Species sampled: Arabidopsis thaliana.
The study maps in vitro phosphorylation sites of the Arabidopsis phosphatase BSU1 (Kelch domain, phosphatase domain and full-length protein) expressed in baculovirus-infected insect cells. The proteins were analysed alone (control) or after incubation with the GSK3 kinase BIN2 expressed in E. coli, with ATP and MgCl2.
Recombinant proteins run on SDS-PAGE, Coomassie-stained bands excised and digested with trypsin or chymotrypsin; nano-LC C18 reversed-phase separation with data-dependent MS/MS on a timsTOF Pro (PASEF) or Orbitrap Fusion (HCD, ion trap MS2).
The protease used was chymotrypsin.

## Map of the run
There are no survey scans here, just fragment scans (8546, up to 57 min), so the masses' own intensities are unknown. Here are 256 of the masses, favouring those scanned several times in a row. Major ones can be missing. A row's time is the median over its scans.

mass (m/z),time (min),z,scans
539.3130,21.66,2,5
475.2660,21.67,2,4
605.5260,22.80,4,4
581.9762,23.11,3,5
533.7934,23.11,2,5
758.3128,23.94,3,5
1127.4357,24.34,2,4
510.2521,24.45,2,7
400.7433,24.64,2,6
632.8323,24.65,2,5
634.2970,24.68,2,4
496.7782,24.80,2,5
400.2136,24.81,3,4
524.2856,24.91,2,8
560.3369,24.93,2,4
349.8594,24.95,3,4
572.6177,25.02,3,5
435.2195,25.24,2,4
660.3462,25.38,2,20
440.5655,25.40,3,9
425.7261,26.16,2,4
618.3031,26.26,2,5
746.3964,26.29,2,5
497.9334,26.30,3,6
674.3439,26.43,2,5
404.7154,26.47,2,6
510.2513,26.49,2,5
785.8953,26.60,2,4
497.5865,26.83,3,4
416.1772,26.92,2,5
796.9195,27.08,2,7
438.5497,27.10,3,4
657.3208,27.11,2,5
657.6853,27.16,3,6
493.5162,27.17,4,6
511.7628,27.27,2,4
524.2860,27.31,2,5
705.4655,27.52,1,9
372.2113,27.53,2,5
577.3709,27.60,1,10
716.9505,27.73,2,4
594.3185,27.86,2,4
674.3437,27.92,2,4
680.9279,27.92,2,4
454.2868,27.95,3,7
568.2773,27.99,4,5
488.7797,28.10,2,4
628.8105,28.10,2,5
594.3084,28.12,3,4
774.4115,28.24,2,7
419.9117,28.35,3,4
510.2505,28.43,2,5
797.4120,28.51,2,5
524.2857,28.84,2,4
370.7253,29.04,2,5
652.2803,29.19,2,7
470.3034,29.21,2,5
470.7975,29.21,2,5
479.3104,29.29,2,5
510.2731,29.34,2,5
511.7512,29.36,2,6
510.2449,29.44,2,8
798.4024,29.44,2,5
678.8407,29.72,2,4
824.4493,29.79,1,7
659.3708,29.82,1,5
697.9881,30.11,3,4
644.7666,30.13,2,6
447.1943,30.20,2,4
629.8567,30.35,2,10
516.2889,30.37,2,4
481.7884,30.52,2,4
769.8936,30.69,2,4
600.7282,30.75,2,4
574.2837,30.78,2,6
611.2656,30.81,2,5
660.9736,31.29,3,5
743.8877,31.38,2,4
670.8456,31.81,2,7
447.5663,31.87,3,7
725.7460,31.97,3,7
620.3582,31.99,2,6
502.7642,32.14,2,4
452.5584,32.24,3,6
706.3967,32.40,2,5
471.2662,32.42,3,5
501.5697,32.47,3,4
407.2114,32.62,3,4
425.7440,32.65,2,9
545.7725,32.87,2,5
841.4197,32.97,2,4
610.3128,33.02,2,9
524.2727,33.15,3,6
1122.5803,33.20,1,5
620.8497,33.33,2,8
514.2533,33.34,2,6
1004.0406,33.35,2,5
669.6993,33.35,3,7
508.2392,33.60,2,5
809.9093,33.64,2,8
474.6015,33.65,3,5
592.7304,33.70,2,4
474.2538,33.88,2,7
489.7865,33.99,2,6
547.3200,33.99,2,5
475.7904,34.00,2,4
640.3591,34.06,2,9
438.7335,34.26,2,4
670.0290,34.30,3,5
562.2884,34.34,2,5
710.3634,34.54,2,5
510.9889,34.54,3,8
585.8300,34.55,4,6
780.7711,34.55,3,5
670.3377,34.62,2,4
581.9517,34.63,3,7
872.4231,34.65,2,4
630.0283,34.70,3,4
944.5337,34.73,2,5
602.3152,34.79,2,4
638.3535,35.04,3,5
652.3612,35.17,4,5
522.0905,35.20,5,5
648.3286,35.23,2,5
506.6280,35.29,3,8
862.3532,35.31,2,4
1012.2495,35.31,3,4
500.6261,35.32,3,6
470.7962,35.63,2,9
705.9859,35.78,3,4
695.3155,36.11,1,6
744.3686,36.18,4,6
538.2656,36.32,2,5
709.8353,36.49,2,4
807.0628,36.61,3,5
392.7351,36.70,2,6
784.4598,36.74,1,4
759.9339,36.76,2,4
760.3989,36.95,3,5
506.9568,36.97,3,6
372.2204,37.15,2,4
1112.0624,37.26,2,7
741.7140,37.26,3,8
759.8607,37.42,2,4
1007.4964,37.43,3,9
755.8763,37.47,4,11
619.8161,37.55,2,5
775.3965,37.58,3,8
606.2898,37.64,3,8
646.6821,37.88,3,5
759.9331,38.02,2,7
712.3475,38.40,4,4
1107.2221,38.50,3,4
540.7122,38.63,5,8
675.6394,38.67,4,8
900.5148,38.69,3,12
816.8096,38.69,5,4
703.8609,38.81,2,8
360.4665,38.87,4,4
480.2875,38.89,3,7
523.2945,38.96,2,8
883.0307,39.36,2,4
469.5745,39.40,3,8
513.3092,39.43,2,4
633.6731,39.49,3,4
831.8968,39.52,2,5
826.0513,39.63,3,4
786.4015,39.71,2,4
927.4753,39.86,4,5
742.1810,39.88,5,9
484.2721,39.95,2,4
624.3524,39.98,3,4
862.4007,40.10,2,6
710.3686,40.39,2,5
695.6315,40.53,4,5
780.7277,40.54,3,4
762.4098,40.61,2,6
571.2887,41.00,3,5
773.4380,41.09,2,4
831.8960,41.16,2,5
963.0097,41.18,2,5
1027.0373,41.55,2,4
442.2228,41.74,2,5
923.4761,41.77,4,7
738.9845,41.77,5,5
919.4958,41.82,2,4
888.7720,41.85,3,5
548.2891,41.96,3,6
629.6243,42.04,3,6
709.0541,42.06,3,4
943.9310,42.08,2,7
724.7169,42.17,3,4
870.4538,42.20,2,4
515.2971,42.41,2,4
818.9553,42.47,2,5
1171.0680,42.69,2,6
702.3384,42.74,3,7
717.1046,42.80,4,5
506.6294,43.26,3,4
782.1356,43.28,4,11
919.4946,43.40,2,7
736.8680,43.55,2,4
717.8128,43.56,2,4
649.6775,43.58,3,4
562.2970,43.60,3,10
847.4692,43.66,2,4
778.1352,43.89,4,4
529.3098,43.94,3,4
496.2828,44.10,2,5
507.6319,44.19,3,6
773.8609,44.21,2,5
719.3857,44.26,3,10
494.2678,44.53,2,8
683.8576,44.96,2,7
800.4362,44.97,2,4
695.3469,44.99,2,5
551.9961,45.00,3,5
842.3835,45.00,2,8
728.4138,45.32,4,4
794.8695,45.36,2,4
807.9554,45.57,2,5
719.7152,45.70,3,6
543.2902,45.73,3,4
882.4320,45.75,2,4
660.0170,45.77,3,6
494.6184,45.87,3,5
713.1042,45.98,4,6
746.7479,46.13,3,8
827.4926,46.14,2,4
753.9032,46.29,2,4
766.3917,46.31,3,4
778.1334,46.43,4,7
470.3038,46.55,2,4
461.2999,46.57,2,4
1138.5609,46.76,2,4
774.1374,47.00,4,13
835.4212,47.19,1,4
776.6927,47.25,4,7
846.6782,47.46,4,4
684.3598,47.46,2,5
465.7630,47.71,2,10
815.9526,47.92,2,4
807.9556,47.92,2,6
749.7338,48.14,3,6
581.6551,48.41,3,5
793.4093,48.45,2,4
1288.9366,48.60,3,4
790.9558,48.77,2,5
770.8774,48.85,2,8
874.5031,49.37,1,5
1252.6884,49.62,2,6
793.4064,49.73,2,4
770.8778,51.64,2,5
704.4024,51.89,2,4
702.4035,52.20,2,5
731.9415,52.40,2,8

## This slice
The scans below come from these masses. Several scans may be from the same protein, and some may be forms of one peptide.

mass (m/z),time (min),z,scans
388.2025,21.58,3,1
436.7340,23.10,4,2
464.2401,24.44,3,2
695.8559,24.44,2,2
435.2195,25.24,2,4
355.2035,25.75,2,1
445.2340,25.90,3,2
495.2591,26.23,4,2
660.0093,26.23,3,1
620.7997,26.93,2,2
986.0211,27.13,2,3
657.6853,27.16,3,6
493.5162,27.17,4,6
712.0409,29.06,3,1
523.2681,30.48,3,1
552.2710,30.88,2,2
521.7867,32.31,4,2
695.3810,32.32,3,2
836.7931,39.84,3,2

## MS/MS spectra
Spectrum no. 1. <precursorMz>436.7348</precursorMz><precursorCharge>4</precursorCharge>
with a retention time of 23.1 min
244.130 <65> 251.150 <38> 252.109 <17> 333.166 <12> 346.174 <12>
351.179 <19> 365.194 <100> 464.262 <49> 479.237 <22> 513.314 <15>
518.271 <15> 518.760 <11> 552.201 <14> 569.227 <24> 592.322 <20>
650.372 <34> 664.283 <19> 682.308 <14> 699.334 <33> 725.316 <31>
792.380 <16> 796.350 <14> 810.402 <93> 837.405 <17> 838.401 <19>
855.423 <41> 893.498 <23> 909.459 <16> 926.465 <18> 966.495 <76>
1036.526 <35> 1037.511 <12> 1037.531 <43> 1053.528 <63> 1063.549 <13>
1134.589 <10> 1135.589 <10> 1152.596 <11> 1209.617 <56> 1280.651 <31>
First choice: IHNVAGVC[+57.0215]HRDLKPQ
Confidence in the match: secure
Source protein: Shaggy-related protein kinase eta (ASK7, Q39011)
Fragment ions: 244.130 [y2+], 251.150 [b2+], 252.109 [int(HN)], 351.179 [int(HNV)], 365.194 [b3+], 464.262 [b4+], 513.314 [int(RDLK)], 518.271 [b5-NH3+], 569.227 [int(C[+57.0215]HRD)], 592.322 [b6+], 893.498 [y7+], 1053.528 [y8+], 1134.589 [y9-H2O+], 1135.589 [y9-H2O+ isotope], 1152.596 [y9+], 1209.617 [y10+], 1280.651 [y11+]

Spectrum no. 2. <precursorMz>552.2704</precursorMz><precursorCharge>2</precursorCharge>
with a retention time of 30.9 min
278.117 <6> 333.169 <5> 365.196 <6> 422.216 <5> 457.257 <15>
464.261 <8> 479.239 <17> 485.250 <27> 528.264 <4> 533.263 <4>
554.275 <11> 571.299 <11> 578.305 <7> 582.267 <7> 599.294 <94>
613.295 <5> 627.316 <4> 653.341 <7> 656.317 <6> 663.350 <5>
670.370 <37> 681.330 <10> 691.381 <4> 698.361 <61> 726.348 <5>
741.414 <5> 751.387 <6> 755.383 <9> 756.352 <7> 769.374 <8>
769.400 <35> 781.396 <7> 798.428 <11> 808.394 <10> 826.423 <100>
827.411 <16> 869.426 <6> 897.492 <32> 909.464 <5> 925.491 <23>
First choice: AYIHNVAGVC[+57.0215]
Confidence in the match: secure
Source protein: Shaggy-related protein kinase eta (ASK7, Q39011)
Fragment ions: 278.117 [y2+], 365.196 [int(IHN)], 422.216 [int(HNVA)], 457.257 [a4+], 464.261 [int(IHNV)], 485.250 [b4+], 571.299 [a5+], 582.267 [b5-NH3+], 599.294 [b5+], 670.370 [a6+], 681.330 [b6-NH3+], 698.361 [b6+], 751.387 [b7-H2O+], 756.352 [y7+], 769.400 [b7+], 798.428 [a8+], 826.423 [b8+], 869.426 [y8+], 897.492 [a9+], 925.491 [b9+]

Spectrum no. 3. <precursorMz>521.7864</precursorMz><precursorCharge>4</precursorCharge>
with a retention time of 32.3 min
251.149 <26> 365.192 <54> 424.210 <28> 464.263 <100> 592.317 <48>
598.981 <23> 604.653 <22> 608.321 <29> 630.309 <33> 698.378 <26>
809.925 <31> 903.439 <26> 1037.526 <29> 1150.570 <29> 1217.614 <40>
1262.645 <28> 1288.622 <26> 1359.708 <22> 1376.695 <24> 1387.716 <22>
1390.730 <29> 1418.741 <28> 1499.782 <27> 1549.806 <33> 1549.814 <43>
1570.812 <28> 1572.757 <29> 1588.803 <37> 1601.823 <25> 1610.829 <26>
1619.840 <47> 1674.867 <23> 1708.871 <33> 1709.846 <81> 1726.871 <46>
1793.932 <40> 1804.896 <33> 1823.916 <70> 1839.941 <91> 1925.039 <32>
Relative to scan 1, the neutral mass is about 340.21 Da heavier. Recurring here: that scan's b2+, b3+, b4+ and b6+. Shifted by that mass: that scan's y10+ to 1549.814 (y13+ here).
First choice: IHNVAGVC[+57.0215]HRDLKPQNLL
Confidence in the match: probable
Source protein: Shaggy-related protein kinase eta (ASK7, Q39011)
Fragment ions: 251.149 [b2+], 365.192 [b3+], 464.263 [b4+], 592.317 [b6+], 630.309 [b11++], 1376.695 [y11-NH3+], 1549.814 [y13+], 1708.871 [b15-NH3+], 1839.941 [b16+]

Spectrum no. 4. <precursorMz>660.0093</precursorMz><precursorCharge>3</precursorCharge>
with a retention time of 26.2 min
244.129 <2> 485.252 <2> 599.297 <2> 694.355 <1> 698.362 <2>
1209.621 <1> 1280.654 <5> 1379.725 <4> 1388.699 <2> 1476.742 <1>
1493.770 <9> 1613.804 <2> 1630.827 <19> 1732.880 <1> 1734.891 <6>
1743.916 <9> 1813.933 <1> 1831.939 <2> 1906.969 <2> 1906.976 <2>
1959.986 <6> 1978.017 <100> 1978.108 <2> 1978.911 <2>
Against scan 1, this peptide measures about 234.10 Da heavier. Shared peaks include scan 1's y2+, y10+ and y11+. Shifted by that mass: that scan's b2+ to 485.252 (b4+ here), b3+ to 599.297 (b5+ here), b4+ to 698.362 (b6+ here).
First choice: AYIHNVAGVC[+57.0215]HRDLKPQ
Confidence in the match: secure
Source protein: Shaggy-related protein kinase eta (ASK7, Q39011)
Fragment ions: 244.129 [y2+], 485.252 [b4+], 599.297 [b5+], 698.362 [b6+], 1209.621 [y10+], 1280.654 [y11+], 1379.725 [y12+], 1476.742 [y13-NH3+], 1493.770 [y13+], 1613.804 [y14-NH3+], 1630.827 [y14+], 1734.891 [b15+], 1743.916 [y15+], 1813.933 [b16-H2O+], 1831.939 [b16+], 1906.969 [y16+], 1978.017 [p+]

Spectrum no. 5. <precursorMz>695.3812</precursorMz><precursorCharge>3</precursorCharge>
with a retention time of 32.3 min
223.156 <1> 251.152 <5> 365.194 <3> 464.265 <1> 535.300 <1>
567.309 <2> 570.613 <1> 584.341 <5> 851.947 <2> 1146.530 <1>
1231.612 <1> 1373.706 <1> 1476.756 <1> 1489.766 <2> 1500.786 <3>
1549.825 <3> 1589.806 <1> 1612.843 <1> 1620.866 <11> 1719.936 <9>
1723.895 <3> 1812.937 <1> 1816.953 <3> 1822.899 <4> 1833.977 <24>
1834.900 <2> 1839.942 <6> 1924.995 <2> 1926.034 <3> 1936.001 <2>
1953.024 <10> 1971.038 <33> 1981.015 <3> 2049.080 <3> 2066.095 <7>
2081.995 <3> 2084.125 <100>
The same neutral mass as scan 3, at another charge and at about the same time. Shared peaks include scan 3's b2+, b3+, b4+, b16+ and y13+.
First choice: IHNVAGVC[+57.0215]HRDLKPQNLL
Confidence in the match: probable
Source protein: Shaggy-related protein kinase eta (ASK7, Q39011)
Fragment ions: 223.156 [a2+], 251.152 [b2+], 365.194 [b3+], 464.265 [b4+], 535.300 [b5+], 567.309 [y5-NH3+], 584.341 [y5+], 1500.786 [b13+], 1549.825 [y13+], 1620.866 [y14+], 1719.936 [y15+], 1816.953 [y16-NH3+], 1833.977 [y16+], 1839.942 [b16+], 1936.001 [b17-NH3+], 1953.024 [b17+], 1971.038 [y17+], 2084.125 [p+]

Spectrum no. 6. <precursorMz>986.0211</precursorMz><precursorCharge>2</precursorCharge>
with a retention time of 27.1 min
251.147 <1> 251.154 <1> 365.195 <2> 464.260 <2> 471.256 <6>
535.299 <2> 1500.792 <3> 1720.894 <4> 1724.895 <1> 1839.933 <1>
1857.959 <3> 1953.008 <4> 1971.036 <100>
Relative to scan 3, this peptide measures about 113.09 Da lighter. Shared peaks include that scan's b2+, b3+, b4+ and b16+.
First choice: IHNVAGVC[+57.0215]HRDLKPQNL
Confidence in the match: probable
Source protein: Shaggy-related protein kinase eta (ASK7, Q39011)
Fragment ions: 251.147 [b2+], 365.195 [b3+], 464.260 [b4+], 471.256 [y4+], 535.299 [b5+], 1500.792 [b13+], 1720.894 [y15+], 1839.933 [b16+], 1857.959 [y16+], 1971.036 [p+]

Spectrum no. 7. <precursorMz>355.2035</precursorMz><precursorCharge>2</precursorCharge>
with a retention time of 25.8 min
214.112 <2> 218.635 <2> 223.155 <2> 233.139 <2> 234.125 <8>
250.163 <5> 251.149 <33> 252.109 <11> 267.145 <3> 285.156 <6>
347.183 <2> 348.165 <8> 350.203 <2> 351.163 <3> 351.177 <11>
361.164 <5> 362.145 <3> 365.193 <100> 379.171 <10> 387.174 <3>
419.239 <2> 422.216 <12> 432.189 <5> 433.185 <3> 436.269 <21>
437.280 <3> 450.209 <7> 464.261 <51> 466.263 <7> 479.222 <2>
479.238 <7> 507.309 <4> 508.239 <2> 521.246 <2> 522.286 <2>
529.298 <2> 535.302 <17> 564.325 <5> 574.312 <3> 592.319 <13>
Against scan 1, the neutral mass is about 1034.52 Da lighter. Shared peaks include that scan's b2+, b3+, b4+ and b6+.
First choice: IHNVAGV
Confidence in the match: secure
Source protein: Shaggy-related protein kinase eta (ASK7, Q39011)
Fragment ions: 223.155 [a2+], 233.139 [b2-H2O+], 251.149 [b2+], 252.109 [int(HN)], 285.156 [int(NVA)], 347.183 [b3-H2O+], 348.165 [b3-NH3+], 351.177 [int(HNV)], 365.193 [b3+], 422.216 [int(HNVA)], 436.269 [a4+], 464.261 [b4+], 535.302 [b5+], 564.325 [a6+], 574.312 [b6-H2O+], 592.319 [b6+]

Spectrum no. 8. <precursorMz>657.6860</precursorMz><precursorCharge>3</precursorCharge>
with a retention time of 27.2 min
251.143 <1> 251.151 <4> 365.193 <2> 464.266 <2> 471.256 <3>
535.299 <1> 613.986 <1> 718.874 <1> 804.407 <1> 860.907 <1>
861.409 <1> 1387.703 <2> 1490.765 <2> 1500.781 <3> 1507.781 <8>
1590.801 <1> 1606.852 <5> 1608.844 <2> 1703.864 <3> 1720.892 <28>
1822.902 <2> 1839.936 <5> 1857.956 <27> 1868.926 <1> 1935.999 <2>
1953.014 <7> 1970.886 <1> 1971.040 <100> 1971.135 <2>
Same neutral mass as scan 6, in a different charge state and at about the same time. The peaks in common include that scan's b3+, b4+, b5+, b13+, b16+, y4+, y15+ and y16+.
First choice: IHNVAGVC[+57.0215]HRDLKPQNL
Confidence in the match: probable
Source protein: Shaggy-related protein kinase eta (ASK7, Q39011)
Fragment ions: 251.151 [b2+], 365.193 [b3+], 464.266 [b4+], 471.256 [y4+], 535.299 [b5+], 718.874 [y12++], 1490.765 [y13-NH3+], 1500.781 [b13+], 1507.781 [y13+], 1606.852 [y14+], 1703.864 [y15-NH3+], 1720.892 [y15+], 1822.902 [b16-NH3+], 1839.936 [b16+], 1857.956 [y16+], 1971.040 [p+]

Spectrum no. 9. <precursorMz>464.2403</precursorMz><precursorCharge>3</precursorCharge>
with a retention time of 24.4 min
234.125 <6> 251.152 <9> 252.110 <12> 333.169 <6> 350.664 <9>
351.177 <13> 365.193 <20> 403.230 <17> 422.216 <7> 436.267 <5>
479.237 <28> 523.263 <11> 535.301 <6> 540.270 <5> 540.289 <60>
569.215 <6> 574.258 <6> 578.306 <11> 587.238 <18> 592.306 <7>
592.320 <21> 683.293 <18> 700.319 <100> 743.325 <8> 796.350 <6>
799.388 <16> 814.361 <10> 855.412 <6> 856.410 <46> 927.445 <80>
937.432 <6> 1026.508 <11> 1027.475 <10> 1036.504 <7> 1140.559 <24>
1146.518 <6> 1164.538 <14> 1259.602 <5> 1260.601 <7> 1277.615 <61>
Compared with scan 1, this peptide measures about 353.21 Da lighter. Recurring here: scan 1's b2+, b3+ and b6+. Shifted by that mass: scan 1's y7+ to 540.289 (y4+ here), y8+ to 700.319 (y5+ here), y9+ to 799.388 (y6+ here), y10+ to 856.410 (y7+ here), y11+ to 927.445 (y8+ here).
First choice: IHNVAGVC[+57.0215]HRDL
Confidence in the match: secure
Source protein: Shaggy-related protein kinase eta (ASK7, Q39011)
Fragment ions: 251.152 [b2+], 252.110 [int(HN)], 350.664 [y5++], 351.177 [int(HNV)], 365.193 [b3+], 403.230 [y3+], 422.216 [int(HNVA)], 523.263 [y4-NH3+], 535.301 [b5+], 540.289 [y4+], 592.320 [b6+], 683.293 [y5-NH3+], 700.319 [y5+], 799.388 [y6+], 856.410 [y7+], 927.445 [y8+], 1026.508 [y9+], 1140.559 [y10+], 1259.602 [b11+], 1260.601 [y11-NH3+], 1277.615 [y11+]

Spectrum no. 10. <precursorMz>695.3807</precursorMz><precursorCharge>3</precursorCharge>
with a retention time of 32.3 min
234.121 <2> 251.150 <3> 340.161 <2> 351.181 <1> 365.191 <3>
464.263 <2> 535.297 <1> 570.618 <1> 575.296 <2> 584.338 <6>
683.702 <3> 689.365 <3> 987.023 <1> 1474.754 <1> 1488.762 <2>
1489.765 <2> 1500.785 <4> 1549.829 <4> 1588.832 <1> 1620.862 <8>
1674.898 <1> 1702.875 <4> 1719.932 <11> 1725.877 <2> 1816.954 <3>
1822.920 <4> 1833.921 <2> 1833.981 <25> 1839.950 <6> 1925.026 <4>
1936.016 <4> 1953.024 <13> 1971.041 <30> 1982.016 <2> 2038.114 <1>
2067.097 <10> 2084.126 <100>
The same precursor as scan 5 and at about the same time. The peaks in common include that scan's b16+, b17+, y5+, y13+, y14+, y15+, y16+ and y17+.
First choice: IHNVAGVC[+57.0215]HRDLKPQNLL
Confidence in the match: secure
Source protein: Shaggy-related protein kinase eta (ASK7, Q39011)
Fragment ions: 251.150 [b2+], 340.161 [int(PQN)], 365.191 [b3+], 464.263 [b4+], 535.297 [b5+], 575.296 [b6-NH3+], 584.338 [y5+], 689.365 [p-H2O+++], 1500.785 [b13+], 1549.829 [y13+], 1620.862 [y14+], 1719.932 [y15+], 1725.877 [b15+], 1816.954 [y16-NH3+], 1822.920 [b16-NH3+], 1833.981 [y16+], 1839.950 [b16+], 1925.026 [a17+], 1936.016 [b17-NH3+], 1953.024 [b17+], 1971.041 [y17+], 2084.126 [p+]

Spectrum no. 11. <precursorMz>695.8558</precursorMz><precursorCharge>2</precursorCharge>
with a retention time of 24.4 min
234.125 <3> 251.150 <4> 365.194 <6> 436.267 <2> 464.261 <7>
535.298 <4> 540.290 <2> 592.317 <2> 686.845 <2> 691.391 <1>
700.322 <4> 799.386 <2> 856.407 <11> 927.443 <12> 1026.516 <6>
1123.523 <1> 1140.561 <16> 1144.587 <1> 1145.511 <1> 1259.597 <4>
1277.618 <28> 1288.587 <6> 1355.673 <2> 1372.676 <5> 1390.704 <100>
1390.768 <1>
Same neutral mass as scan 9, in a different charge state and at about the same time. The peaks in common include scan 9's y4+, y5+, y6+, y7+, y8+, y9+, y10+ and y11+.
First choice: IHNVAGVC[+57.0215]HRDL
Confidence in the match: secure
Source protein: Shaggy-related protein kinase eta (ASK7, Q39011)
Fragment ions: 251.150 [b2+], 365.194 [b3+], 436.267 [a4+], 464.261 [b4+], 535.298 [b5+], 540.290 [y4+], 592.317 [b6+], 686.845 [p-H2O++], 691.391 [b7+], 700.322 [y5+], 799.386 [y6+], 856.407 [y7+], 927.443 [y8+], 1026.516 [y9+], 1123.523 [y10-NH3+], 1140.561 [y10+], 1144.587 [b10+], 1259.597 [b11+], 1277.618 [y11+], 1390.704 [p+]

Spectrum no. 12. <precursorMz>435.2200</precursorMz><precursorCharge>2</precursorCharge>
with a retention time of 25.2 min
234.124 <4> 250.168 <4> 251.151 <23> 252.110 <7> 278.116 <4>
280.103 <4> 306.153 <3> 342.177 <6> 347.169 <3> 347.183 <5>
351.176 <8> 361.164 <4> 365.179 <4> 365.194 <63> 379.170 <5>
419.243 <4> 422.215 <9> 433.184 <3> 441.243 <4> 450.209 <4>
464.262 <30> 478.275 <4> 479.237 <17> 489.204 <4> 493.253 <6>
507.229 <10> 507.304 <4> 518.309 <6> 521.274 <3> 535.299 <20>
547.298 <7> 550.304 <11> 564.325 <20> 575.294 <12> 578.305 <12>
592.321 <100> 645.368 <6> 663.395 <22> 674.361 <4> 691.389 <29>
Against scan 7, the neutral mass is about 160.03 Da heavier. Shared peaks include that scan's b2+, b3+, b4+, b5+ and b6+.
First choice: IHNVAGVC[+57.0215]
Confidence in the match: secure
Source protein: Shaggy-related protein kinase eta (ASK7, Q39011)
Fragment ions: 251.151 [b2+], 252.110 [int(HN)], 278.116 [y2+], 342.177 [int(NVAG)], 347.183 [b3-H2O+], 351.176 [int(HNV)], 365.194 [b3+], 422.215 [int(HNVA)], 464.262 [b4+], 507.304 [a5+], 535.299 [b5+], 564.325 [a6+], 575.294 [b6-NH3+], 592.321 [b6+], 663.395 [a7+], 674.361 [b7-NH3+], 691.389 [b7+]

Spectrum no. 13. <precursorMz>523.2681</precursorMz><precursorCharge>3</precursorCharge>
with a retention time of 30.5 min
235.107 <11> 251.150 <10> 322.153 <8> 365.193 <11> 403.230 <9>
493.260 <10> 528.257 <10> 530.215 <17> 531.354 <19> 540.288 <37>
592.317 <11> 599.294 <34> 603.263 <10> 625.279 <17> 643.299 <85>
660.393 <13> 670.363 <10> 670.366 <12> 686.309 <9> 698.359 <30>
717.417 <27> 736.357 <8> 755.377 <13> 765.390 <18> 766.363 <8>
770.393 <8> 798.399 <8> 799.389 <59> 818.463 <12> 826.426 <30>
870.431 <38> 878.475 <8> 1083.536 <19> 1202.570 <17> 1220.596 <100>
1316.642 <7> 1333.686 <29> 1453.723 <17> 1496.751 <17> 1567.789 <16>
Relative to scan 4, this peptide measures about 410.22 Da lighter. Recurring here: scan 4's b5+ and b6+. Shifted by that mass: that scan's y10+ to 799.389 (y7+ here), y11+ to 870.431 (y8+ here), y13+ to 1083.536 (y10+ here), y14+ to 1220.596 (y11+ here), y15+ to 1333.686 (y12+ here).
First choice: AYIHNVAGVCHRDL
Confidence in the match: secure
Source protein: Shaggy-related protein kinase eta (ASK7, Q39011)
Fragment ions: 235.107 [b2+], 251.150 [int(IH)], 322.153 [y5++], 365.193 [int(IHN)], 403.230 [y3+], 528.257 [int(YIHN)], 540.288 [y4+], 599.294 [b5+], 643.299 [y5+], 670.366 [a6+], 698.359 [b6+], 799.389 [y7+], 826.426 [b8+], 870.431 [y8+], 1083.536 [y10+], 1220.596 [y11+], 1316.642 [y12-NH3+], 1333.686 [y12+], 1496.751 [y13+], 1567.789 [p+]

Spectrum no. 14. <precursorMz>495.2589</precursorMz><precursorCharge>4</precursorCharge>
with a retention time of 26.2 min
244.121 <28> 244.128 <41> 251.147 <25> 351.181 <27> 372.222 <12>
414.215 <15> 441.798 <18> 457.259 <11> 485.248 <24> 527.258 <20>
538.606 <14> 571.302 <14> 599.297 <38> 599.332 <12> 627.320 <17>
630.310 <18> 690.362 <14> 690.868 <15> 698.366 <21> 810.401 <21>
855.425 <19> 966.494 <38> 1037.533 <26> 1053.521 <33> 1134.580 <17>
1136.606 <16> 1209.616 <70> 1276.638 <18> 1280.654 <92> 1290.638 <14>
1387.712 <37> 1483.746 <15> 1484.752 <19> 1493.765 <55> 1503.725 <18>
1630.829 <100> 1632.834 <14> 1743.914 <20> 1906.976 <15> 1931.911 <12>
The same neutral mass as scan 4, at another charge and at about the same time. Shared peaks include scan 4's b6+, y2+, y10+, y11+, y13+, y14+, y15+ and y16+.
First choice: AYIHNVAGVC[+57.0215]HRDLKPQ
Confidence in the match: secure
Source protein: Shaggy-related protein kinase eta (ASK7, Q39011)
Fragment ions: 244.128 [y2+], 372.222 [y3+], 414.215 [int(YIH)], 457.259 [a4+], 485.248 [b4+], 527.258 [y8++], 571.302 [a5+], 599.297 [b5+], 690.362 [y12++], 690.868 [y12++ isotope], 698.366 [b6+], 1053.521 [y8+], 1134.580 [y9-H2O+], 1209.616 [y10+], 1280.654 [y11+], 1493.765 [y13+], 1630.829 [y14+], 1743.914 [y15+], 1906.976 [y16+]

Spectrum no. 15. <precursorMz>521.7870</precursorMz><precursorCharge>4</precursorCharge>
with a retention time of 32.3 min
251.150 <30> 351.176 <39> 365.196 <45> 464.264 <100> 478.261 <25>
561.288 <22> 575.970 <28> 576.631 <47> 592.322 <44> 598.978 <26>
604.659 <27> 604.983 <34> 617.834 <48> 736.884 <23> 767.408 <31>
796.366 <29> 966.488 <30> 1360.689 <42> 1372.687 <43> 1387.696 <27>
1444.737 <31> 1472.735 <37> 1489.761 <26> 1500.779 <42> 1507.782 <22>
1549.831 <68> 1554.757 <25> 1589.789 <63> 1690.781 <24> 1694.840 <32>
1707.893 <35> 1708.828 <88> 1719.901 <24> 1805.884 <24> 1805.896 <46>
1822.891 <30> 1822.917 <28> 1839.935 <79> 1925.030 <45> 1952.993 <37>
Same neutral mass as scan 10, in a different charge state and at about the same time. The peaks in common include that scan's b2+, b3+, b4+, b13+, b16+, b17+, y13+ and y15+.
First choice: IHNVAGVC[+57.0215]HRDLKPQNLL
Confidence in the match: secure
Source protein: Shaggy-related protein kinase eta (ASK7, Q39011)
Fragment ions: 251.150 [b2+], 351.176 [int(HNV)], 365.196 [b3+], 464.264 [b4+], 575.970 [b15+++], 592.322 [b6+], 1372.687 [b12+], 1500.779 [b13+], 1549.831 [y13+], 1707.893 [b15-H2O+], 1719.901 [y15+], 1822.917 [b16-NH3+], 1839.935 [b16+], 1925.030 [a17+], 1952.993 [b17+]

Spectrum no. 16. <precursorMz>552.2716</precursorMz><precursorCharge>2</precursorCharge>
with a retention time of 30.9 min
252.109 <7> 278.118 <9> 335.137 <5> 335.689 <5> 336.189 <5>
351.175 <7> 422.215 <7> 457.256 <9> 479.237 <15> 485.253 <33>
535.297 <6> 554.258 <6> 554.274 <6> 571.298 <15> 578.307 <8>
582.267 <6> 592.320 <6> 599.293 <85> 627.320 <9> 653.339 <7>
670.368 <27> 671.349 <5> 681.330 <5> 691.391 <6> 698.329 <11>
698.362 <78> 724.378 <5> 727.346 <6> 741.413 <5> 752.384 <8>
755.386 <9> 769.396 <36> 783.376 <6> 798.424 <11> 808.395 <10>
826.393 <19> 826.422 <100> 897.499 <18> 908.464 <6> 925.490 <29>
The same precursor as scan 2 and at about the same time. Shared peaks include that scan's b4+, b5+, b6+, b7+, b8+, b9+ and y2+.
First choice: AYIHNVAGVC[+57.0215]
Confidence in the match: secure
Source protein: Shaggy-related protein kinase eta (ASK7, Q39011)
Fragment ions: 252.109 [int(HN)], 278.118 [y2+], 335.137 [y3+], 351.175 [int(HNV)], 422.215 [int(HNVA)], 457.256 [a4+], 485.253 [b4+], 571.298 [a5+], 582.267 [b5-NH3+], 599.293 [b5+], 670.368 [a6+], 681.330 [b6-NH3+], 698.362 [b6+], 769.396 [b7+], 798.424 [a8+], 826.422 [b8+], 897.499 [a9+], 908.464 [b9-NH3+], 925.490 [b9+]

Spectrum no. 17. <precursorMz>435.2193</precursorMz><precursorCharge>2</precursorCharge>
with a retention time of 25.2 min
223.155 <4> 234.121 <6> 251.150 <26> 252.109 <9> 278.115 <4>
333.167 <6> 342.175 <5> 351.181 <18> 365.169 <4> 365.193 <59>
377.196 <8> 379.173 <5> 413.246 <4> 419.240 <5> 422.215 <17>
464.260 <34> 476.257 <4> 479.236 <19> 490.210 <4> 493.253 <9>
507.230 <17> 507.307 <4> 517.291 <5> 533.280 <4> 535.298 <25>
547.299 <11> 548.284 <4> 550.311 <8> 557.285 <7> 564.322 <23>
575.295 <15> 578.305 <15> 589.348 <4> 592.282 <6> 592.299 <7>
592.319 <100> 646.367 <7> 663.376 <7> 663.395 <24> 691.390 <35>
The same precursor as scan 12 and at about the same time. Shared peaks include scan 12's b2+, b3+, b4+, b5+, b6+, b7+ and y2+.
First choice: IHNVAGVC[+57.0215]
Confidence in the match: secure
Source protein: Shaggy-related protein kinase eta (ASK7, Q39011)
Fragment ions: 223.155 [a2+], 251.150 [b2+], 252.109 [int(HN)], 278.115 [y2+], 342.175 [int(NVAG)], 365.193 [b3+], 422.215 [int(HNVA)], 464.260 [b4+], 507.307 [a5+], 517.291 [b5-H2O+], 535.298 [b5+], 564.322 [a6+], 575.295 [b6-NH3+], 592.319 [b6+], 663.395 [a7+], 691.390 [b7+]

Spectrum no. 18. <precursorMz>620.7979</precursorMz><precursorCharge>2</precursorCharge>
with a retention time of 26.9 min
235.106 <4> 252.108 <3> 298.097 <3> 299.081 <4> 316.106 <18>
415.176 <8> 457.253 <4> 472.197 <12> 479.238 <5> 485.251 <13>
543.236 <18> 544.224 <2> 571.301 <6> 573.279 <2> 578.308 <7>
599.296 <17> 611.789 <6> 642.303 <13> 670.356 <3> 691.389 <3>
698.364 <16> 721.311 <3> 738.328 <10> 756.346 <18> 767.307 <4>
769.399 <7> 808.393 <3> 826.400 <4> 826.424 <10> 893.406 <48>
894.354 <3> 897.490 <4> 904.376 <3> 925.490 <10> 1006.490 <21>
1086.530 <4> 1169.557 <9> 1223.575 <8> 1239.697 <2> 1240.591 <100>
Compared with scan 16, the neutral mass is about 137.05 Da heavier. Shared peaks include that scan's b4+, b5+, b6+, b7+, b8+ and b9+. Shifted by that mass: scan 16's y2+ to 415.176 (y3+ here), y3+ to 472.197 (y4+ here).
First choice: AYIHNVAGVC[+57.0215]H
Confidence in the match: secure
Source protein: Shaggy-related protein kinase eta (ASK7, Q39011)
Fragment ions: 235.106 [b2+], 252.108 [int(HN)], 298.097 [y2-H2O+], 316.106 [y2+], 415.176 [y3+], 457.253 [a4+], 472.197 [y4+], 485.251 [b4+], 543.236 [y5+], 571.301 [a5+], 599.296 [b5+], 611.789 [p-H2O++], 642.303 [y6+], 698.364 [b6+], 756.346 [y7+], 769.399 [b7+], 826.424 [b8+], 893.406 [y8+], 897.490 [a9+], 925.490 [b9+], 1006.490 [y9+], 1169.557 [y10+], 1240.591 [p+]

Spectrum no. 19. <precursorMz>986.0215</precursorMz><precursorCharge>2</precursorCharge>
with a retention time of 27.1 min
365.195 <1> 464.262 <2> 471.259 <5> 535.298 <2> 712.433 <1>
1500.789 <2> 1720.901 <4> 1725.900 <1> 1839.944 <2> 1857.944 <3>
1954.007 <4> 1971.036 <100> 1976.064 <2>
Same precursor as scan 6 and at about the same time. The peaks in common include that scan's b3+, b4+, b5+, b13+, b16+, y4+, y15+ and y16+.
First choice: IHNVAGVC[+57.0215]HRDLKPQNL
Confidence in the match: secure
Source protein: Shaggy-related protein kinase eta (ASK7, Q39011)
Fragment ions: 365.195 [b3+], 464.262 [b4+], 471.259 [y4+], 535.298 [b5+], 712.433 [y6+], 1500.789 [b13+], 1720.901 [y15+], 1725.900 [b15+], 1839.944 [b16+], 1857.944 [y16+], 1971.036 [p+]

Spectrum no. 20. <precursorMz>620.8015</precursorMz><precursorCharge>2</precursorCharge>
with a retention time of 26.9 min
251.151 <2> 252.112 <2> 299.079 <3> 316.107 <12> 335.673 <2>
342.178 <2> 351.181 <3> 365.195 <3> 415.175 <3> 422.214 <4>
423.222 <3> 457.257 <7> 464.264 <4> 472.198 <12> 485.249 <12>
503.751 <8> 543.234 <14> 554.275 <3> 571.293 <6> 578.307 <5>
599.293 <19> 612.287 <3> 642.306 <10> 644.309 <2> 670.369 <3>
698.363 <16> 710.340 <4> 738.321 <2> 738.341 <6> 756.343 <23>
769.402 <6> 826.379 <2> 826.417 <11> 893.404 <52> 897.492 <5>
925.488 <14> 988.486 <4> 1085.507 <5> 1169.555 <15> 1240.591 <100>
The same precursor as scan 18 and at about the same time. Shared peaks include scan 18's y2+, y3+, y4+, y5+, y6+, y7+, y8+ and y10+.
First choice: AYIHNVAGVC[+57.0215]H
Confidence in the match: secure
Source protein: Shaggy-related protein kinase eta (ASK7, Q39011)
Fragment ions: 251.151 [int(IH)], 316.107 [y2+], 342.178 [int(NVAG)], 365.195 [int(IHN)], 415.175 [y3+], 422.214 [int(HNVA)], 457.257 [a4+], 464.264 [int(IHNV)], 472.198 [y4+], 485.249 [b4+], 503.751 [y9++], 543.234 [y5+], 599.293 [b5+], 612.287 [p-NH3++], 642.306 [y6+], 670.369 [a6+], 698.363 [b6+], 756.343 [y7+], 769.402 [b7+], 826.417 [b8+], 893.404 [y8+], 897.492 [a9+], 925.488 [b9+], 1085.507 [b10+], 1169.555 [y10+], 1240.591 [p+]

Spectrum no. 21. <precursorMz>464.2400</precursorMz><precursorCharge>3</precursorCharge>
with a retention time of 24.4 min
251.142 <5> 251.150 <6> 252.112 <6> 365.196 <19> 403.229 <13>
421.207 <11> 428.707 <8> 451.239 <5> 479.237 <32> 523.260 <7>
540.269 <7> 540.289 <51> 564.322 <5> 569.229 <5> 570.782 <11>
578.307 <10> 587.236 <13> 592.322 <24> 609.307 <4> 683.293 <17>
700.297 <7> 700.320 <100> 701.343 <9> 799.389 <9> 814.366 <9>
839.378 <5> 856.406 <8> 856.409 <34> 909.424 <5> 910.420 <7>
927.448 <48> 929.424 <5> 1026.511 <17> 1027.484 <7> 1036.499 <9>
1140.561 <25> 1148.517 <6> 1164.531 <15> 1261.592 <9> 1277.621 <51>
The same precursor as scan 9 and at about the same time. The peaks in common include scan 9's y4+, y5+, y6+, y7+, y8+, y9+, y10+ and y11+.
First choice: IHNVAGVC[+57.0215]HRDL
Confidence in the match: secure
Source protein: Shaggy-related protein kinase eta (ASK7, Q39011)
Fragment ions: 251.150 [b2+], 365.196 [b3+], 403.229 [y3+], 428.707 [y7++], 523.260 [y4-NH3+], 540.289 [y4+], 564.322 [a6+], 569.229 [int(C[+57.0215]HRD)], 570.782 [y10++], 592.322 [b6+], 683.293 [y5-NH3+], 700.320 [y5+], 799.389 [y6+], 839.378 [y7-NH3+], 856.409 [y7+], 910.420 [y8-NH3+], 927.448 [y8+], 1026.511 [y9+], 1140.561 [y10+], 1277.621 [y11+]

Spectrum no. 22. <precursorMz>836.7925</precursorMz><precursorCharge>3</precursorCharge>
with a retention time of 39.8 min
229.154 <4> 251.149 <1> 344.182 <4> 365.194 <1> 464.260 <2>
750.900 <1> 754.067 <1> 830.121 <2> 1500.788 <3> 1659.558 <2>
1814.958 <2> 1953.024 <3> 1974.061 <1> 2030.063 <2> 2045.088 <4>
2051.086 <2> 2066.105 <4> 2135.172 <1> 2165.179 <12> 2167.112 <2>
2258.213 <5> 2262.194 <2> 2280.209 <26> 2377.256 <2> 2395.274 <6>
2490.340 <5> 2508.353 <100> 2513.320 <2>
Compared with scan 5, the neutral mass is about 424.23 Da heavier. The peaks in common include scan 5's b2+, b3+, b4+, b13+ and b17+. Shifted by that mass: scan 5's y13+ to 1974.061 (y17+ here), y14+ to 2045.088 (y18+ here), y16+ to 2258.213 (y20+ here), y17+ to 2395.274 (y21+ here).
First choice: IHNVAGVC[+57.0215]HRDLKPQNLLVDPL
Confidence in the match: secure
Source protein: Shaggy-related protein kinase eta (ASK7, Q39011)
Fragment ions: 229.154 [y2+], 251.149 [b2+], 344.182 [y3+], 365.194 [b3+], 464.260 [b4+], 750.900 [b13++], 1500.788 [b13+], 1953.024 [b17+], 1974.061 [y17+], 2045.088 [y18+], 2066.105 [b18+], 2165.179 [b19+], 2258.213 [y20+], 2262.194 [b20-H2O+], 2280.209 [b20+], 2377.256 [b21+], 2395.274 [y21+], 2508.353 [p+]

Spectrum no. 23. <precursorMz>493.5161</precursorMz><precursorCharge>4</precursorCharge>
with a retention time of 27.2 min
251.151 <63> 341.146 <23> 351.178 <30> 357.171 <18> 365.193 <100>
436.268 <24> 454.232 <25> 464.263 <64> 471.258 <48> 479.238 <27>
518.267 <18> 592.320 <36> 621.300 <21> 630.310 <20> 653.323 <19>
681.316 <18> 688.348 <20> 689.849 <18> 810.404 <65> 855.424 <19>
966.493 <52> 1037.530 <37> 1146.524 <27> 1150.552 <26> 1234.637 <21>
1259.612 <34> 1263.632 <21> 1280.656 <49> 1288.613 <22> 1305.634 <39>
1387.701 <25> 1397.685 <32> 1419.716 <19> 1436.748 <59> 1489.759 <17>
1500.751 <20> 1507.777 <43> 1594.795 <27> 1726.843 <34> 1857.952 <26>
The same neutral mass as scan 8, in a different charge state and at about the same time. Recurring here: that scan's b2+, b3+, b4+, y4+, y13+ and y16+.
First choice: IHNVAGVC[+57.0215]HRDLKPQNL
Confidence in the match: secure
Source protein: Shaggy-related protein kinase eta (ASK7, Q39011)
Fragment ions: 251.151 [b2+], 351.178 [int(HNV)], 365.193 [b3+], 436.268 [a4+], 454.232 [y4-NH3+], 464.263 [b4+], 471.258 [y4+], 518.267 [b5-NH3+], 592.320 [b6+], 621.300 [b11-H2O++], 630.310 [b11++], 1259.612 [b11+], 1263.632 [y10-NH3+], 1280.656 [y10+], 1419.716 [y12-NH3+], 1436.748 [y12+], 1489.759 [y13-H2O+], 1507.777 [y13+], 1857.952 [y16+]

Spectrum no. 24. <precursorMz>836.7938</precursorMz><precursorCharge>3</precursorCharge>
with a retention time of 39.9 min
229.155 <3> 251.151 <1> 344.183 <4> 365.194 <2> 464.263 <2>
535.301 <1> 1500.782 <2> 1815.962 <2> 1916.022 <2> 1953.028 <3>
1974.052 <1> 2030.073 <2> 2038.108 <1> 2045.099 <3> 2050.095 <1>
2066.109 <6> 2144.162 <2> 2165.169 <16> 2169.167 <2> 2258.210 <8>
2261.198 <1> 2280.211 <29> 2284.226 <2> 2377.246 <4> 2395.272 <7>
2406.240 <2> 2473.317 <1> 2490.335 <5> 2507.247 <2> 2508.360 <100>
The same precursor as scan 22 and at about the same time. Recurring here: that scan's b20+, b21+, y2+, y3+, y17+, y18+, y20+ and y21+.
First choice: IHNVAGVC[+57.0215]HRDLKPQNLLVDPL
Confidence in the match: secure
Source protein: Shaggy-related protein kinase eta (ASK7, Q39011)
Fragment ions: 229.155 [y2+], 251.151 [b2+], 344.183 [y3+], 365.194 [b3+], 464.263 [b4+], 535.301 [b5+], 1500.782 [b13+], 1953.028 [b17+], 1974.052 [y17+], 2038.108 [a18+], 2045.099 [y18+], 2066.109 [b18+], 2144.162 [y19+], 2165.169 [b19+], 2258.210 [y20+], 2280.211 [b20+], 2377.246 [b21+], 2395.272 [y21+], 2508.360 [p+]

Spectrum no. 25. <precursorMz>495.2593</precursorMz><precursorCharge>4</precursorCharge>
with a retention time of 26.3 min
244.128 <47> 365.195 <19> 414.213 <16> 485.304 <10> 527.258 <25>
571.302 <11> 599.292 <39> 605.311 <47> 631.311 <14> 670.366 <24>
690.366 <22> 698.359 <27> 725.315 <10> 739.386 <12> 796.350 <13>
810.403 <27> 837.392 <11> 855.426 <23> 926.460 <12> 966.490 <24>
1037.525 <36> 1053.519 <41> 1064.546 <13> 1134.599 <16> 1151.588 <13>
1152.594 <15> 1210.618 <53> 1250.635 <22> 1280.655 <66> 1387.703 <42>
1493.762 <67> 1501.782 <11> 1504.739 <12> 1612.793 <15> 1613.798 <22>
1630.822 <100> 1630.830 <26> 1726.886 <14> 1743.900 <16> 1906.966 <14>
The same precursor as scan 14 and at about the same time. Shared peaks include that scan's y8+, y8++, y11+, y12++, y13+, y14+, y15+ and y16+.
First choice: AYIHNVAGVC[+57.0215]HRDLKPQ
Confidence in the match: secure
Source protein: Shaggy-related protein kinase eta (ASK7, Q39011)
Fragment ions: 244.128 [y2+], 365.195 [int(IHN)], 414.213 [int(YIH)], 485.304 [y4+], 527.258 [y8++], 599.292 [b5+], 605.311 [y10++], 670.366 [a6+], 690.366 [y12++], 698.359 [b6+], 1053.519 [y8+], 1152.594 [y9+], 1280.655 [y11+], 1493.762 [y13+], 1612.793 [y14-H2O+], 1613.798 [y14-NH3+], 1630.822 [y14+], 1726.886 [y15-NH3+], 1743.900 [y15+], 1906.966 [y16+]

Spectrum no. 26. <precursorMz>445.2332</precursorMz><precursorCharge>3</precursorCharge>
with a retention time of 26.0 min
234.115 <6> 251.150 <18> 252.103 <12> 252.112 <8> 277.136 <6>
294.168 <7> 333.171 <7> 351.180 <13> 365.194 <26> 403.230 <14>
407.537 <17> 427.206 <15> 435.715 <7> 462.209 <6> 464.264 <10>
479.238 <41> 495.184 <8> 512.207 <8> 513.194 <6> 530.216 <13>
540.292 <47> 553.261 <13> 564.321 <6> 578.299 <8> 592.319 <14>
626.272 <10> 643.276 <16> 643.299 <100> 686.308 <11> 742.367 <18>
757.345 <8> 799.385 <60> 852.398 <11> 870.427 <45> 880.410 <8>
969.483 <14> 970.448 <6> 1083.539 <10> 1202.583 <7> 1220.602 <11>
Relative to scan 11, this peptide measures about 57.02 Da lighter. Recurring here: that scan's b2+, b3+, b4+, b6+ and y4+. Moved by the same mass: scan 11's b11+ to 1202.583, y5+ to 643.299, y6+ to 742.367, y7+ to 799.385, y8+ to 870.427.
First choice: IHNVAGVCHRDL
Confidence in the match: secure
Source protein: Shaggy-related protein kinase eta (ASK7, Q39011)
Fragment ions: 251.150 [b2+], 294.168 [int(HR)], 351.180 [int(HNV)], 365.194 [b3+], 403.230 [y3+], 407.537 [y11+++], 427.206 [y8-NH3++], 435.715 [y8++], 464.264 [b4+], 512.207 [int(CHRD)], 540.292 [y4+], 592.319 [b6+], 626.272 [y5-NH3+], 643.299 [y5+], 742.367 [y6+], 799.385 [y7+], 870.427 [y8+], 969.483 [y9+], 1083.539 [y10+], 1202.583 [b11+], 1220.602 [y11+]

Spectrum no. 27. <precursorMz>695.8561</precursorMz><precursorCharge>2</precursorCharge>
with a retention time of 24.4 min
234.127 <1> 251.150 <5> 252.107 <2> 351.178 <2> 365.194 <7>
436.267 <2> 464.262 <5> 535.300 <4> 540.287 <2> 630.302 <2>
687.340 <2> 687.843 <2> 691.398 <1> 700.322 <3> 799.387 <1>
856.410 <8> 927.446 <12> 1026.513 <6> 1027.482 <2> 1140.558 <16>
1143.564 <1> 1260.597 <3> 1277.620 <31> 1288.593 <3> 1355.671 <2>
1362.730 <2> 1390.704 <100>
Same neutral mass as scan 21, at another charge and at about the same time. Shared peaks include scan 21's y4+, y5+, y6+, y7+, y8+, y9+, y10+ and y11+.
First choice: IHNVAGVC[+57.0215]HRDL
Confidence in the match: secure
Source protein: Shaggy-related protein kinase eta (ASK7, Q39011)
Fragment ions: 251.150 [b2+], 351.178 [int(HNV)], 365.194 [b3+], 436.267 [a4+], 464.262 [b4+], 535.300 [b5+], 540.287 [y4+], 630.302 [b11++], 687.340 [p-NH3++], 687.843 [p-NH3++ isotope], 691.398 [b7+], 700.322 [y5+], 799.387 [y6+], 856.410 [y7+], 927.446 [y8+], 1026.513 [y9+], 1140.558 [y10+], 1260.597 [y11-NH3+], 1277.620 [y11+], 1390.704 [p+]

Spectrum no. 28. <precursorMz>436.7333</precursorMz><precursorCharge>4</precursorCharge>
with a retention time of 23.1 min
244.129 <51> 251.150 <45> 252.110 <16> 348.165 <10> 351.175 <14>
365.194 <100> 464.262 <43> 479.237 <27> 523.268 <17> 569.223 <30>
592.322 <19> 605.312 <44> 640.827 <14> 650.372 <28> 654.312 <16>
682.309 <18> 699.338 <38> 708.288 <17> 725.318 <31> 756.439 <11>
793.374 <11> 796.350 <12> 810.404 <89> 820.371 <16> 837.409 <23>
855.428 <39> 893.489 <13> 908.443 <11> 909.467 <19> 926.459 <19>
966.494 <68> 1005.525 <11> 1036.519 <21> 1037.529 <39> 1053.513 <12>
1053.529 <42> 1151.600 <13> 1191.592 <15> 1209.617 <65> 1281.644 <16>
Same precursor as scan 1 and at about the same time. Shared peaks include that scan's b2+, b3+, b4+, b6+, y2+, y7+, y8+ and y10+.
First choice: IHNVAGVC[+57.0215]HRDLKPQ
Confidence in the match: secure
Source protein: Shaggy-related protein kinase eta (ASK7, Q39011)
Fragment ions: 244.129 [y2+], 251.150 [b2+], 252.110 [int(HN)], 348.165 [b3-NH3+], 351.175 [int(HNV)], 365.194 [b3+], 464.262 [b4+], 569.223 [int(C[+57.0215]HRD)], 592.322 [b6+], 605.312 [y10++], 640.827 [y11++], 756.439 [y6+], 893.489 [y7+], 1053.529 [y8+], 1191.592 [y10-H2O+], 1209.617 [y10+]

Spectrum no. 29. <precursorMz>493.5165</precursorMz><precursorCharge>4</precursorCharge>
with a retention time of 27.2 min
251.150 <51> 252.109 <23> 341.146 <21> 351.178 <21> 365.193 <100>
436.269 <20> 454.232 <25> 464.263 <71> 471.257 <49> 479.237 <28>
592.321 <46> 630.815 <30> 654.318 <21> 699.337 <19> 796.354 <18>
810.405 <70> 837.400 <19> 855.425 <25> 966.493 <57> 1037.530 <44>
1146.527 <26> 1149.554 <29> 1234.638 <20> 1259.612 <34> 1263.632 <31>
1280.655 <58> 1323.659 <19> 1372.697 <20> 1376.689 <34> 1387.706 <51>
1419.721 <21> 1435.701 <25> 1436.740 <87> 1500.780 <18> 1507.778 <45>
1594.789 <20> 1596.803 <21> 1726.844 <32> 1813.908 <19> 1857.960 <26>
Same neutral mass as scan 8, in a different charge state and at about the same time. Recurring here: that scan's b2+, b3+, b4+, b13+, y4+, y13+ and y16+.
First choice: IHNVAGVC[+57.0215]HRDLKPQNL
Confidence in the match: secure
Source protein: Shaggy-related protein kinase eta (ASK7, Q39011)
Fragment ions: 251.150 [b2+], 252.109 [int(HN)], 351.178 [int(HNV)], 365.193 [b3+], 436.269 [a4+], 454.232 [y4-NH3+], 464.263 [b4+], 471.257 [y4+], 592.321 [b6+], 1259.612 [b11+], 1263.632 [y10-NH3+], 1280.655 [y10+], 1372.697 [b12+], 1419.721 [y12-NH3+], 1436.740 [y12+], 1500.780 [b13+], 1507.778 [y13+], 1857.960 [y16+]

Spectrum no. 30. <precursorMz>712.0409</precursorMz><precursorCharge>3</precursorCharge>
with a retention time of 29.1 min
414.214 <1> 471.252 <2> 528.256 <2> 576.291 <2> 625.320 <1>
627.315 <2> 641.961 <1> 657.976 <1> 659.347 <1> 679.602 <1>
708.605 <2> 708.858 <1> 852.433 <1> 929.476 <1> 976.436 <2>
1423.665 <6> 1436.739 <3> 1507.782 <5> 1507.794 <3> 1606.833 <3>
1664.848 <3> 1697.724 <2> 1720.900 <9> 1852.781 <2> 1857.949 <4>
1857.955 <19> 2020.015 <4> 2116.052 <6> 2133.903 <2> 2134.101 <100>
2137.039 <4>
Against scan 29, the neutral mass is about 163.06 Da heavier. The peaks in common include that scan's y4+, y12+, y13+ and y16+. Shifted by that mass: that scan's b2+ to 414.214 (b3+ here), b3+ to 528.256 (b4+ here), b4+ to 627.315 (b5+ here).
First choice: YIHNVAGVC[+57.0215]HRDLKPQNL
Confidence in the match: probable
Source protein: Shaggy-related protein kinase eta (ASK7, Q39011)
Fragment ions: 414.214 [b3+], 471.252 [y4+], 528.256 [b4+], 627.315 [b5+], 852.433 [y15-NH3++], 929.476 [y16++], 1436.739 [y12+], 1507.782 [y13+], 1606.833 [y14+], 1720.900 [y15+], 1857.949 [y16+], 2134.101 [p+]

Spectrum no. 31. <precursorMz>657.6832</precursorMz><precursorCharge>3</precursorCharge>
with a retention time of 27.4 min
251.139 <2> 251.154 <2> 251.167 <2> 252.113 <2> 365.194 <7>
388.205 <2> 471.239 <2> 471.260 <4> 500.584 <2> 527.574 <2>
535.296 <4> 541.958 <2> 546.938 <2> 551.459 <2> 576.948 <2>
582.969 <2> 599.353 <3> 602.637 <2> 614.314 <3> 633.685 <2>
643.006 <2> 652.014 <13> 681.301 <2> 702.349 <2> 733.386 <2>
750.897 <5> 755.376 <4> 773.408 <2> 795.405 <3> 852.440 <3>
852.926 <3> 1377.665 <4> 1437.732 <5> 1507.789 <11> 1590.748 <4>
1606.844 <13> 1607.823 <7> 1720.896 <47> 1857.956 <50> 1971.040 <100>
Same neutral mass as scan 6, at another charge and at about the same time. The peaks in common include scan 6's b2+, b3+, b5+, y4+, y15+ and y16+.
First choice: IHNVAGVC[+57.0215]HRDLKPQNL
Confidence in the match: probable
Source protein: Shaggy-related protein kinase eta (ASK7, Q39011)
Fragment ions: 251.154 [b2+], 365.194 [b3+], 471.260 [y4+], 535.296 [b5+], 599.353 [y5+], 652.014 [p-NH3+++], 750.897 [b13++], 795.405 [y14-NH3++], 852.440 [y15-NH3++], 1507.789 [y13+], 1606.844 [y14+], 1720.896 [y15+], 1857.956 [y16+], 1971.040 [p+]

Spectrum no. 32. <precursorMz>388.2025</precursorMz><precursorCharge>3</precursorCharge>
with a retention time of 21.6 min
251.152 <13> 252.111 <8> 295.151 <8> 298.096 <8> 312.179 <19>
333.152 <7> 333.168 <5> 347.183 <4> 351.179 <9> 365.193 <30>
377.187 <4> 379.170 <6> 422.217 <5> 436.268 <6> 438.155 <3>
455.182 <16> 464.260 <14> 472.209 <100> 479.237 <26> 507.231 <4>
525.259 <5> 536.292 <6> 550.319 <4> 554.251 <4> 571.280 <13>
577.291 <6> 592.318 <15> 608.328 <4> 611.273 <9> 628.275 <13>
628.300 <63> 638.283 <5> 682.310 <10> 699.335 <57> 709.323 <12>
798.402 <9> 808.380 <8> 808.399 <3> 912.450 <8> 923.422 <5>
Relative to scan 26, this peptide measures about 171.09 Da lighter. Shared peaks include scan 26's b2+, b3+, b4+ and b6+. Shifted by that mass: that scan's y5+ to 472.209 (y3+ here), y6+ to 571.280 (y4+ here), y7+ to 628.300 (y5+ here), y8+ to 699.335 (y6+ here), y9+ to 798.402 (y7+ here).
First choice: IHNVAGVC[+57.0215]HR
Confidence in the match: secure
Source protein: Shaggy-related protein kinase eta (ASK7, Q39011)
Fragment ions: 251.152 [b2+], 252.111 [int(HN)], 295.151 [y2-NH3+], 298.096 [int(C[+57.0215]H)], 312.179 [y2+], 347.183 [b3-H2O+], 351.179 [int(HNV)], 365.193 [b3+], 422.217 [int(HNVA)], 436.268 [a4+], 455.182 [y3-NH3+], 464.260 [b4+], 472.209 [y3+], 525.259 [y9++], 554.251 [y4-NH3+], 571.280 [y4+], 592.318 [b6+], 611.273 [y5-NH3+], 628.300 [y5+], 682.310 [y6-NH3+], 699.335 [y6+], 798.402 [y7+], 912.450 [y8+]

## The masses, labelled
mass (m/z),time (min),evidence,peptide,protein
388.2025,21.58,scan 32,IHNVAGVC[+57.0215]HR,ASK7
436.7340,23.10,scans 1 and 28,IHNVAGVC[+57.0215]HRDLKPQ,ASK7
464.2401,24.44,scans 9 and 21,IHNVAGVC[+57.0215]HRDL,ASK7
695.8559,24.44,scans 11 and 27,IHNVAGVC[+57.0215]HRDL,ASK7
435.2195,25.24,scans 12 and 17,IHNVAGVC[+57.0215],ASK7
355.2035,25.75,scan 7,IHNVAGV,ASK7
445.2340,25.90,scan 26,IHNVAGVCHRDL,ASK7
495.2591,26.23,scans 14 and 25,AYIHNVAGVC[+57.0215]HRDLKPQ,ASK7
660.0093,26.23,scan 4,AYIHNVAGVC[+57.0215]HRDLKPQ,ASK7
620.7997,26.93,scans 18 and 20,AYIHNVAGVC[+57.0215]H,ASK7
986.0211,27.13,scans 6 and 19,IHNVAGVC[+57.0215]HRDLKPQNL,ASK7
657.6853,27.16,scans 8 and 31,IHNVAGVC[+57.0215]HRDLKPQNL,ASK7
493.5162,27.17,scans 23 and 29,IHNVAGVC[+57.0215]HRDLKPQNL,ASK7
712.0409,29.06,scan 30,YIHNVAGVC[+57.0215]HRDLKPQNL,ASK7
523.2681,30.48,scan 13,AYIHNVAGVCHRDL,ASK7
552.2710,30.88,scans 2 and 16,AYIHNVAGVC[+57.0215],ASK7
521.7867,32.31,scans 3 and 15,IHNVAGVC[+57.0215]HRDLKPQNLL,ASK7
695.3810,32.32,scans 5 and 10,IHNVAGVC[+57.0215]HRDLKPQNLL,ASK7
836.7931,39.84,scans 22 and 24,IHNVAGVC[+57.0215]HRDLKPQNLLVDPL,ASK7

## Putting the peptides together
- Scans 1, 2, 3, 4, 5, 6, 7, 8, 9, 10, 11, 12, 13, 14, 15, 16, 17, 18, 19, 20, 21, 22, 23, 24, 25, 26, 27, 28, 29, 30, 31 and 32: 13 peptides of Shaggy-related protein kinase eta (ASK7, Q39011). These scans cover residues 153-176 of its 380 residues.